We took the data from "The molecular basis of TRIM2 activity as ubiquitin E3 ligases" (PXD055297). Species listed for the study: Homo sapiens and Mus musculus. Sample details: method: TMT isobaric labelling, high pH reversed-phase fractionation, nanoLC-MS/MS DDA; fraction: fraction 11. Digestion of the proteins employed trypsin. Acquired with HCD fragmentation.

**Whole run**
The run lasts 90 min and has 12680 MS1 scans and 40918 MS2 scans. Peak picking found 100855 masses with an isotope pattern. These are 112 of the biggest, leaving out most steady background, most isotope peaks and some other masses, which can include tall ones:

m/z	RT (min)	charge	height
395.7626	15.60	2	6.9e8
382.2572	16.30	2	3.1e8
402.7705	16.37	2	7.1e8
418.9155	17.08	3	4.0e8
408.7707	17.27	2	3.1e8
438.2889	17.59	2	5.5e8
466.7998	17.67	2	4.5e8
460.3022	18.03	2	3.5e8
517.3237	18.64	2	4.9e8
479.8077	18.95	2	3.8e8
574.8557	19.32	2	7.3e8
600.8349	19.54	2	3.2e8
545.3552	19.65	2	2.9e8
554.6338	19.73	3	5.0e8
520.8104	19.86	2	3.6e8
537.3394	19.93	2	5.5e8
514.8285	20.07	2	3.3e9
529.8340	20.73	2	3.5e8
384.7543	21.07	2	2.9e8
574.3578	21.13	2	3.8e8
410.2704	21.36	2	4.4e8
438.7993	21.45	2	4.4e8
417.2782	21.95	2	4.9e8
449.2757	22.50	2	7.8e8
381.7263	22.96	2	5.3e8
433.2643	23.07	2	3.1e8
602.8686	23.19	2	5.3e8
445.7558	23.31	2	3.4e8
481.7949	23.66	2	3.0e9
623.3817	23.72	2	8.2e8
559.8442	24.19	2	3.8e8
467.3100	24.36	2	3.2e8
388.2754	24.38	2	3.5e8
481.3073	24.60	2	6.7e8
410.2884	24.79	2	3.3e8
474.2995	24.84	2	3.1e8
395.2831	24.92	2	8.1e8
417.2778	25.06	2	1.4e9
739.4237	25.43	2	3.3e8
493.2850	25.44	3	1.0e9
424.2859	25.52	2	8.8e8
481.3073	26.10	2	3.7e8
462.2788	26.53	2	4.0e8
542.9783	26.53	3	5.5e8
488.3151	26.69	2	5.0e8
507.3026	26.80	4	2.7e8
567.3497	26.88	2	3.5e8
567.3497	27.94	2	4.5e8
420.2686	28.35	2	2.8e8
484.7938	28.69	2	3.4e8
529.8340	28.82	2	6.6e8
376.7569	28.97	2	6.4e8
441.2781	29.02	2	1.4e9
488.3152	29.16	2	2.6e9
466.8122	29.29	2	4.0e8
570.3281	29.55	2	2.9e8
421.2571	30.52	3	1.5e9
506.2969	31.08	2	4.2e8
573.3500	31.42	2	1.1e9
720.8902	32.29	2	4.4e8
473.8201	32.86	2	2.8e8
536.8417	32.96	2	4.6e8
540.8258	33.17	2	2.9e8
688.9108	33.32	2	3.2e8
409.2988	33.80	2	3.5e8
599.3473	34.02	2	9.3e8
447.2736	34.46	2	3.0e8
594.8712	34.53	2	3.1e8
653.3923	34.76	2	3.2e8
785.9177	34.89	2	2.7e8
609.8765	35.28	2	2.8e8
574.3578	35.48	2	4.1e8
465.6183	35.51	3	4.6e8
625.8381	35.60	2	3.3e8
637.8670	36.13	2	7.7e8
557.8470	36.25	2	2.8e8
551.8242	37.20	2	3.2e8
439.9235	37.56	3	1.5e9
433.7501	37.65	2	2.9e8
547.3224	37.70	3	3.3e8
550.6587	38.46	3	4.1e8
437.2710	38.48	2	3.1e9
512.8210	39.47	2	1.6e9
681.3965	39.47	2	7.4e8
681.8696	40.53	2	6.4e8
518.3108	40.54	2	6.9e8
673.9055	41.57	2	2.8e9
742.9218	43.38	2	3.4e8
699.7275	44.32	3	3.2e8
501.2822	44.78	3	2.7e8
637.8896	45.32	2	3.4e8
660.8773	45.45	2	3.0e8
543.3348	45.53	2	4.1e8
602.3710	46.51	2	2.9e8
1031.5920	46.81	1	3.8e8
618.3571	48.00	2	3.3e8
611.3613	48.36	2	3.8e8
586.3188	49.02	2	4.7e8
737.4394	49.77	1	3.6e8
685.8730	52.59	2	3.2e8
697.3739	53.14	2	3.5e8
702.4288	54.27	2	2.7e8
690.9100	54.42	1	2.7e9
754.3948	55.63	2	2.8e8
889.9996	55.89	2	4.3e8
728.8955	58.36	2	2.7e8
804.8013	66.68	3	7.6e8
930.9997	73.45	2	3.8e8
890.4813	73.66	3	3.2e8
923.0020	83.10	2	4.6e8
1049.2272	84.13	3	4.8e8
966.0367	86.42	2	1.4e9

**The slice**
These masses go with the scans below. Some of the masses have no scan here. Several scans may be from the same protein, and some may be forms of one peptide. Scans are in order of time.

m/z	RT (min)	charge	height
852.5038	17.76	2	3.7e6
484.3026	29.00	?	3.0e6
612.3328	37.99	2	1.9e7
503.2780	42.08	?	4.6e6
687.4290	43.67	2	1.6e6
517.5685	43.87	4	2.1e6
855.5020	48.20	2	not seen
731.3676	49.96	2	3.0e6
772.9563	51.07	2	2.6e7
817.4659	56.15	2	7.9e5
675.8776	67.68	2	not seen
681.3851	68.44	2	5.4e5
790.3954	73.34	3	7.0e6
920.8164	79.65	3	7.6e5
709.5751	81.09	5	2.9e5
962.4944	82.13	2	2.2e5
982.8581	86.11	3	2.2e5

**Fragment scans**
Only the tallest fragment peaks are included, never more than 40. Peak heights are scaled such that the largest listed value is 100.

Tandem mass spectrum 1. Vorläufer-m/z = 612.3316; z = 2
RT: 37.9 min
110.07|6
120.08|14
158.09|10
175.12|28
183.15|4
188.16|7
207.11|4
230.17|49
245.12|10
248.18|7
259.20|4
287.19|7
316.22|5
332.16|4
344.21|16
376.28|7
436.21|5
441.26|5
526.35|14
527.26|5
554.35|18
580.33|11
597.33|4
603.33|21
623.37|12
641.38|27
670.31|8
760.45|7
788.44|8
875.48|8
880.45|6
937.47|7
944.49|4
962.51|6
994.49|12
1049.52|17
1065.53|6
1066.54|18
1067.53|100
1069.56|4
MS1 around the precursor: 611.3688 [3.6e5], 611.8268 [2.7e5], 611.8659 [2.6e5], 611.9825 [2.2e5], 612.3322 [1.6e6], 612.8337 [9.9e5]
Possible identities:
1. [+229.1629]-GGPISFSSSR 0.99
Fragment ions:
175.12	y1
436.21	y4
670.31	y6
880.45	y8
937.47	y9
287.19	b1
344.21	b2
441.26	b3
554.35	b4
641.38	b5
788.44	b6
875.48	b7
962.51	b8
158.09	y1-NH3
245.12	y2-NH3
332.16	y3-NH3
623.37	b5-H2O
944.49	b8-H2O
259.20	a1
316.22	a2
526.35	a4
760.45	a6
603.33	precursor-H2O^2
120.08	imm(F)
230.17	cleaved tag

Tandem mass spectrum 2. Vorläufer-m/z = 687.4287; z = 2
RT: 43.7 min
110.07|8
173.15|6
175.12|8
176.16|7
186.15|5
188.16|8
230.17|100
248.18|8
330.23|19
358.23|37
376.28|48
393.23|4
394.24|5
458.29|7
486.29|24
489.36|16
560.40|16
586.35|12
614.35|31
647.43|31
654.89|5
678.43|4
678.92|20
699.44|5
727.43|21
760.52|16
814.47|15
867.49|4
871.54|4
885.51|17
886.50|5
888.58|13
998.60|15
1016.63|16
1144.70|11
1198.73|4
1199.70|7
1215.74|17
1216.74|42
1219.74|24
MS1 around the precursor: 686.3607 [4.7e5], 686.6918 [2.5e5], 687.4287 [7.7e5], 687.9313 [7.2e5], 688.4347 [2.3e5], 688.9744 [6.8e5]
Possible identities:
1. [+229.1629]-QQQLSALK[+229.1629] 0.99
Fragment ions:
376.28	y1
489.36	y2
560.40	y3
647.43	y4
760.52	y5
888.58	y6
1016.63	y7
358.23	b1
486.29	b2
614.35	b3
727.43	b4
814.47	b5
885.51	b6
998.60	b7
871.54	y6-NH3
867.49	b6-H2O
330.23	a1
458.29	a2
586.35	a3
699.44	a4
678.43	precursor-H2O^2
678.92	precursor-NH3^2
230.17	cleaved tag

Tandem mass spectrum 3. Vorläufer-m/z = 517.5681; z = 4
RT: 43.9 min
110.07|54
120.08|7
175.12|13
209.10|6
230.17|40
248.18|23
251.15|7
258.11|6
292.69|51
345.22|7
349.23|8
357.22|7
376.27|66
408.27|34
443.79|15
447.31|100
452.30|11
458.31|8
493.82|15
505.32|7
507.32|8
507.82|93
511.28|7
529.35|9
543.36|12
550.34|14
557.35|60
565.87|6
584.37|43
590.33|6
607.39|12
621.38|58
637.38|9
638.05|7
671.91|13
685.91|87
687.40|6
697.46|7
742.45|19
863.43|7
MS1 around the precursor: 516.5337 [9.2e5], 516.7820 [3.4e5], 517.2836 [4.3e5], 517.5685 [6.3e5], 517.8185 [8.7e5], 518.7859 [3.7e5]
Possible identities:
1. [+229.1629]-K[+229.1629]LDAQVQELHAK[+229.1629] 0.99
Fragment ions:
376.27	y1
447.31	y2
584.37	y3
292.69	y3^2
697.46	y4
349.23	y4^2
408.27	b3^2
443.79	b4^2
507.82	b5^2
557.35	b6^2
621.38	b7^2
685.91	b8^2
742.45	b9^2
209.10	HA internal
251.15	LH internal
258.11	QE internal
110.07	imm(H)
230.17	cleaved tag

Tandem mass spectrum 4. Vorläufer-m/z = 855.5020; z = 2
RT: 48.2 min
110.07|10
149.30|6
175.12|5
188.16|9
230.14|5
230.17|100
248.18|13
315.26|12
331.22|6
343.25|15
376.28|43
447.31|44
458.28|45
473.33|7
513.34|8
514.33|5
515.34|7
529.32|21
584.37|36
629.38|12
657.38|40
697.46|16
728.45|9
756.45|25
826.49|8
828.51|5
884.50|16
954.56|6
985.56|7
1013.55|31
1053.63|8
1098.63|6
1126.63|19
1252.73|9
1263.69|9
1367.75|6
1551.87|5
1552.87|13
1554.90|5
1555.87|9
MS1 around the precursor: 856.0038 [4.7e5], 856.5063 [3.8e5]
Relative to scan 3, this peptide measures about 357.25 Da lighter. The peaks in common include that scan's y1, y2, y3 and y4.
Possible identities:
1. [+229.1629]-LDAQVQELHAK[+229.1629] 0.99
Fragment ions:
376.28	y1
447.31	y2
584.37	y3
697.46	y4
826.49	y5
954.56	y6
1053.63	y7
1252.73	y9
1367.75	y10
343.25	b1
458.28	b2
529.32	b3
657.38	b4
756.45	b5
884.50	b6
1013.55	b7
1126.63	b8
1263.69	b9
315.26	a1
629.38	a4
728.45	a5
985.56	a7
1098.63	a8
110.07	imm(H)
230.17	cleaved tag

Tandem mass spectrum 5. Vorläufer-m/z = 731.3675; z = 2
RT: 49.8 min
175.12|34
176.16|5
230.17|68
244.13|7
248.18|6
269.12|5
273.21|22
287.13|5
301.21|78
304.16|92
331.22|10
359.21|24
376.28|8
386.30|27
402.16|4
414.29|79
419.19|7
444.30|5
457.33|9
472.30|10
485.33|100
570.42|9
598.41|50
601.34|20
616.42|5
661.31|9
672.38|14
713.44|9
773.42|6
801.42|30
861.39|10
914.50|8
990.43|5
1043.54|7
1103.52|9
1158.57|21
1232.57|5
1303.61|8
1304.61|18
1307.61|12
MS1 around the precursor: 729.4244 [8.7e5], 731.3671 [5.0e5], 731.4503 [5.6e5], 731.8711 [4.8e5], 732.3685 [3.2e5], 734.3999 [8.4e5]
Possible identities:
1. [+229.1629]-ELEAELEDER 0.99
Fragment ions:
175.12	y1
304.16	y2
419.19	y3
661.31	y5
861.39	y7
990.43	y8
1103.52	y9
359.21	b1
472.30	b2
601.34	b3
672.38	b4
801.42	b5
914.50	b6
1043.54	b7
1158.57	b8
287.13	y2-NH3
402.16	y3-NH3
331.22	a1
444.30	a2
230.17	cleaved tag

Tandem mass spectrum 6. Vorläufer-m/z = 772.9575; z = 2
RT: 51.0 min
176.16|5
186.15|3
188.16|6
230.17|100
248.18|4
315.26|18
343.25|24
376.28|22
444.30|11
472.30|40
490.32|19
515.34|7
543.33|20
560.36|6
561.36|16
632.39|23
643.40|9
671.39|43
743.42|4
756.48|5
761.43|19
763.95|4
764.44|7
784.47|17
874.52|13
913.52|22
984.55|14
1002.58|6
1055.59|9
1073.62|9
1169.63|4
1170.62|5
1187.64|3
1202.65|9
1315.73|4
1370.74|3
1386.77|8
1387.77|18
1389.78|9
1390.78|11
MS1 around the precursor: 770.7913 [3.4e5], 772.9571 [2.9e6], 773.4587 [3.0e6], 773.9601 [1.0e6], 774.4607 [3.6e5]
Possible identities:
1. [+229.1629]-LEAQIEAANK[+229.1629] 0.99
Fragment ions:
376.28	y1
490.32	y2
561.36	y3
632.39	y4
761.43	y5
874.52	y6
1002.58	y7
1073.62	y8
1202.65	y9
343.25	b1
472.30	b2
543.33	b3
671.39	b4
784.47	b5
913.52	b6
984.55	b7
1055.59	b8
1169.63	b9
743.42	y5-H2O
315.26	a1
444.30	a2
515.34	a3
643.40	a4
756.48	a5
763.95	precursor-H2O^2
764.44	precursor-NH3^2
230.17	cleaved tag

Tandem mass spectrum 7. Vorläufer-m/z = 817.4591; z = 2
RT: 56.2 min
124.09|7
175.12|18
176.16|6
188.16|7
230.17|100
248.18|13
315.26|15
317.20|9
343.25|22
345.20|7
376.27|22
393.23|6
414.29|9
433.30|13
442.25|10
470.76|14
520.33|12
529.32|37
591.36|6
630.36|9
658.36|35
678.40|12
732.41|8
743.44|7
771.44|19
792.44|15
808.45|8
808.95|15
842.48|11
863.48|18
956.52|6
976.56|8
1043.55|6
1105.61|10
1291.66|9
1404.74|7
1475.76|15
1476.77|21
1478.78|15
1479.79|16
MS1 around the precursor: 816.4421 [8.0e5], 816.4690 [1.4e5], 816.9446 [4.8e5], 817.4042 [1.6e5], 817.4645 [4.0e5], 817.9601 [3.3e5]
Possible identities:
1. [+229.1629]-LADEIANSASGK[+229.1629] 0.99
Fragment ions:
376.27	y1
433.30	y2
520.33	y3
591.36	y4
678.40	y5
792.44	y6
863.48	y7
976.56	y8
1105.61	y9
1291.66	y11
343.25	b1
414.29	b2
529.32	b3
658.36	b4
771.44	b5
842.48	b6
956.52	b7
1043.55	b8
315.26	a1
630.36	a4
743.44	a5
808.45	precursor-H2O^2
808.95	precursor-NH3^2
230.17	cleaved tag

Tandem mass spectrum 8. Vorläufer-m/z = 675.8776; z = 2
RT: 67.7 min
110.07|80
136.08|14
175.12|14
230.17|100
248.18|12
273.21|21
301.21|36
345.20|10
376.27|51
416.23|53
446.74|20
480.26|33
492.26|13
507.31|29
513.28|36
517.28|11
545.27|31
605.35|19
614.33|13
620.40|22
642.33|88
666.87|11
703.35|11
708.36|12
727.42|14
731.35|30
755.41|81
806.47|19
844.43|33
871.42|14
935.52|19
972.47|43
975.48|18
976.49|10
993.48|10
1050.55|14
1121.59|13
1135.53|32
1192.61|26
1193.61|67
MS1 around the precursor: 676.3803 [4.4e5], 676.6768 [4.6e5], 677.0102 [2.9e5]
Possible identities:
1. [+229.1629]-ADEWLMK[+229.1629] 0.99
Fragment ions:
376.27	y1
507.31	y2
620.40	y3
806.47	y4
935.52	y5
1050.55	y6
301.21	b1
416.23	b2
545.27	b3
731.35	b4
844.43	b5
975.48	b6
273.21	a1
517.28	a3
703.35	a4
666.87	precursor-H2O^2
230.17	cleaved tag

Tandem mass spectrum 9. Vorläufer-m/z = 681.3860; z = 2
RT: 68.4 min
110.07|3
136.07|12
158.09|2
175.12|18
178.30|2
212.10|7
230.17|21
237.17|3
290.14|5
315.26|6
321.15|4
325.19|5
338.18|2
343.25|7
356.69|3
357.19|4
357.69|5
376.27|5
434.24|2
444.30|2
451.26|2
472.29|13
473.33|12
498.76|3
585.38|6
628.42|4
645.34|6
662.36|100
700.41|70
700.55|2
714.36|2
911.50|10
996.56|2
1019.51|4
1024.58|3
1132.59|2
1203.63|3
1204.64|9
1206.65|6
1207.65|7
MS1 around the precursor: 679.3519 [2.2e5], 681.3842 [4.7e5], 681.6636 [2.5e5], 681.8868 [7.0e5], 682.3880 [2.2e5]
Possible identities:
1. [+229.1629]-LELDPNLYR 0.99
Fragment ions:
175.12	y1
338.18	y2
451.26	y3
662.36	y5
1019.51	y8
343.25	b1
472.29	b2
585.38	b3
700.41	b4
911.50	b6
1024.58	b7
158.09	y1-NH3
321.15	y2-NH3
434.24	y3-NH3
645.34	y5-NH3
315.26	a1
444.30	a2
212.10	PN internal
325.19	PNL internal
136.07	imm(Y)
230.17	cleaved tag

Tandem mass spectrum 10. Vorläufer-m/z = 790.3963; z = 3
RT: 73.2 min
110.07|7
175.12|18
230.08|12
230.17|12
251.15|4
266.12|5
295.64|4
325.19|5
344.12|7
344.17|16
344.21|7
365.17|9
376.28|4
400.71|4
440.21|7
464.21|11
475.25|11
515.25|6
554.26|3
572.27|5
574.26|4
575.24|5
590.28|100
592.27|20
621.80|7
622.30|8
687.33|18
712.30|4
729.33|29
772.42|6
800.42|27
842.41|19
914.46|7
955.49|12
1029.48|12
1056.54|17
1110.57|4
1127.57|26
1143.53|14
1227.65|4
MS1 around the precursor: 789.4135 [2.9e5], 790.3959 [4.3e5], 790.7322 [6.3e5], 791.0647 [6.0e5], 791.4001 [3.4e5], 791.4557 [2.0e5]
Possible identities:
1. [+229.1629]-NMDPLNDNVATLLHQSSDR 0.99
Fragment ions:
175.12	y1
464.21	y4
592.27	y5
729.33	y6
365.17	y6^2
842.41	y7
955.49	y8
1056.54	y9
1127.57	y10
344.21	b1
475.25	b2
590.28	b3
687.33	b4
800.42	b5
914.46	b6
1029.48	b7
1143.53	b8
574.26	y5-H2O
575.24	y5-NH3
712.30	y6-NH3
572.27	b3-H2O
772.42	a5
230.08	ND internal
251.15	LH internal
266.12	HQ internal
325.19	PLN internal
344.12	NDN internal
440.21	DPLN internal
554.26	PLNDN internal
110.07	imm(H)
230.17	cleaved tag

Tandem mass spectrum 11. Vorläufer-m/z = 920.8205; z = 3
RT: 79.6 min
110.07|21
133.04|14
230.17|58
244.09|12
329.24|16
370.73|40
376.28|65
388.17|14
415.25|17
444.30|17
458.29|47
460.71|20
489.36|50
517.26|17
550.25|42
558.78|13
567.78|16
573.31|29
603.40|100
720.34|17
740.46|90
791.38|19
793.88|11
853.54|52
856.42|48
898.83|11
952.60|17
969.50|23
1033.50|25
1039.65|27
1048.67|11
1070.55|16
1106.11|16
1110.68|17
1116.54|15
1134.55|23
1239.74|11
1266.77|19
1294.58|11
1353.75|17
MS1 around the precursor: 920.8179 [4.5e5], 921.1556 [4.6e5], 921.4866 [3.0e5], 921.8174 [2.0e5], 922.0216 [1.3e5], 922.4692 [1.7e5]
Possible identities:
1. [+229.1629]-VEDM[+15.9949]AELTC[+57.0215]LNEASVLHNLK[+229.1629] 0.90
Fragment ions:
376.28	y1
489.36	y2
603.40	y3
740.46	y4
370.73	y4^2
853.54	y5
952.60	y6
1039.65	y7
1110.68	y8
1353.75	y10
329.24	b1
573.31	b3
720.34	b4
791.38	b5
1033.50	b7
1134.55	b8
1294.58	b9
856.42	b6-CH4SO
969.50	b7-CH4SO
1070.55	b8-CH4SO
1116.54	b8-H2O
244.09	NE internal
388.17	C[+57.0215]LN internal
110.07	imm(H)
133.04	imm(C(cam))
230.17	cleaved tag

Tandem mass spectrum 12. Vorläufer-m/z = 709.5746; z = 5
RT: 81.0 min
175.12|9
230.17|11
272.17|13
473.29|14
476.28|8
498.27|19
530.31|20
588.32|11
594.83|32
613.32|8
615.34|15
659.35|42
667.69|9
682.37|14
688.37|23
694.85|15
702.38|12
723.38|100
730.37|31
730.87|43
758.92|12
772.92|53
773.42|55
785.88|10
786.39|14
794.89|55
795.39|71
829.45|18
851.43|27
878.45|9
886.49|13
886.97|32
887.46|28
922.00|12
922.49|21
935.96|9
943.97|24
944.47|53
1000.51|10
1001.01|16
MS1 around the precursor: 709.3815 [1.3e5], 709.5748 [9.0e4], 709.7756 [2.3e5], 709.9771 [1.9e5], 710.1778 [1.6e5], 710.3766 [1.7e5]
Possible identities:
1. [+229.1629]-VSGDK[+229.1629]NEEQVLNAIEAYTEHRPEITSR 0.99
Fragment ions:
175.12	y1
476.28	y4
702.38	y6
498.27	y8^2
613.32	y10^2
694.85	y11^2
730.37	y12^2
794.89	y13^2
851.43	y14^2
943.97	y16^2
1000.51	y17^2
473.29	b3
588.32	b4
530.31	b6^2
594.83	b7^2
659.35	b8^2
723.38	b9^2
772.92	b10^2
829.45	b11^2
922.00	b13^2
785.88	y13-H2O^2
230.17	cleaved tag
730.87	y12^2+i
773.42	b10^2+i
786.39	y13-H2O^2+i
795.39	y13^2+i
922.49	b13^2+i
944.47	y16^2+i
1001.01	y17^2+i

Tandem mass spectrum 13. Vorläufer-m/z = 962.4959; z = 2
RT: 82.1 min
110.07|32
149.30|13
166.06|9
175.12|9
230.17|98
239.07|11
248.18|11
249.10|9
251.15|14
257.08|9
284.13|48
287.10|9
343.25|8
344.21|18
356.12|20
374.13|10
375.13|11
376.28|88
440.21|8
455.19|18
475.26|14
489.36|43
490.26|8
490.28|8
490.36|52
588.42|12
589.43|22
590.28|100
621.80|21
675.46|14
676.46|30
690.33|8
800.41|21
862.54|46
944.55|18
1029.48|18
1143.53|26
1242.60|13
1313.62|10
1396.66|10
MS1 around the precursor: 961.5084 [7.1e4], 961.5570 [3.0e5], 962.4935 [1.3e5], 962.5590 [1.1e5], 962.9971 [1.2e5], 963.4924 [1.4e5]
Against scan 10, the neutral mass is about 445.19 Da lighter. The peaks in common include scan 10's b1, b2, b3, b5, b7 and b8. Shifted by that mass: that scan's y6 to 284.13 (y2 here).
Possible identities:
1. [+229.1629]-NMDPLNDNVATLLHQ 0.99
Fragment ions:
284.13	y2
344.21	b1
475.26	b2
590.28	b3
800.41	b5
1029.48	b7
1143.53	b8
1242.60	b9
1313.62	b10
1396.66	b11-H2O
440.21	DPLN internal
110.07	imm(H)
230.17	cleaved tag

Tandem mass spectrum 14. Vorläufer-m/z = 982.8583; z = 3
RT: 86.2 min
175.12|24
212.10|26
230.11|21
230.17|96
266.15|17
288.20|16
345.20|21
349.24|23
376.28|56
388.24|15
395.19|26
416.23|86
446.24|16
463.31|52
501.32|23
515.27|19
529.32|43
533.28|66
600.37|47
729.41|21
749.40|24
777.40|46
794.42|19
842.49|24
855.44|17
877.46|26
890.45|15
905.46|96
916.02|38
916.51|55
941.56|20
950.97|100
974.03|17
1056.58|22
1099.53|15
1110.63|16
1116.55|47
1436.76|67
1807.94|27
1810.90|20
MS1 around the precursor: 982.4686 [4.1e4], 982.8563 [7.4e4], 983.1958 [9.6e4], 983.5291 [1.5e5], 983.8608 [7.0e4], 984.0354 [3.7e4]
Possible identities:
1. [+229.1629]-DTSPFQPNPPAEGPIIDVLEHSK[+229.1629] 0.99
Fragment ions:
376.28	y1
463.31	y2
600.37	y3
729.41	y4
842.49	y5
941.56	y6
1056.58	y7
916.02	y15^2
345.20	b1
446.24	b2
533.28	b3
777.40	b5
905.46	b6
1116.55	b8
515.27	b3-H2O
1099.53	b8-NH3
749.40	a5
877.46	a6
212.10	PN internal
266.15	PPA internal
395.19	PPAE internal
230.17	cleaved tag
916.51	y15^2+i

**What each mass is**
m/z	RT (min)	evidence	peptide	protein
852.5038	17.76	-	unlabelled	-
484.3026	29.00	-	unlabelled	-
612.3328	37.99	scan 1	[+229.1629]-GGPISFSSSR	Myh10
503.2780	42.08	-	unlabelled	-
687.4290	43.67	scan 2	[+229.1629]-QQQLSALK[+229.1629]	Myh10
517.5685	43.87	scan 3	[+229.1629]-K[+229.1629]LDAQVQELHAK[+229.1629]	Myh10
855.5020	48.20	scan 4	[+229.1629]-LDAQVQELHAK[+229.1629]	Myh10
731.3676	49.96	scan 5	[+229.1629]-ELEAELEDER	Myh10
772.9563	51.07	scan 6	[+229.1629]-LEAQIEAANK[+229.1629]	Myh10
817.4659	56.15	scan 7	[+229.1629]-LADEIANSASGK[+229.1629]	Myh10
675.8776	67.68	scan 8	[+229.1629]-ADEWLMK[+229.1629]	Myh10 (or a close relative)
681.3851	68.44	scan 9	[+229.1629]-LELDPNLYR	Myh10 (or a close relative)
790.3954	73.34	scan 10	[+229.1629]-NMDPLNDNVATLLHQSSDR	Myh10
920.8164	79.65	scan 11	[+229.1629]-VEDM[+15.9949]AELTC[+57.0215]LNEASVLHNLK[+229.1629]	Myh10 (or a close relative)
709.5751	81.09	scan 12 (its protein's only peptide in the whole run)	[+229.1629]-VSGDK[+229.1629]NEEQVLNAIEAYTEHRPEITSR	Zer1 (rests on one peptide)
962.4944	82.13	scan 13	[+229.1629]-NMDPLNDNVATLLHQ	Myh10
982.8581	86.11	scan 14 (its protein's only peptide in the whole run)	[+229.1629]-DTSPFQPNPPAEGPIIDVLEHSK[+229.1629]	Zfp451 (rests on one peptide)

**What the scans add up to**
- Scans 1, 2, 3, 4, 5, 6, 7, 8, 9, 10, 11 and 13: 12 peptides of Myosin-10 (Myh10, Q61879). These scans cover residues 87-106, 588-613, 754-762, 810-817, 1256-1267, 1600-1609, 1629-1638, 1713-1724 and 1931-1940 of its 1976 residues. 3 of the peptides could also come from a close relative.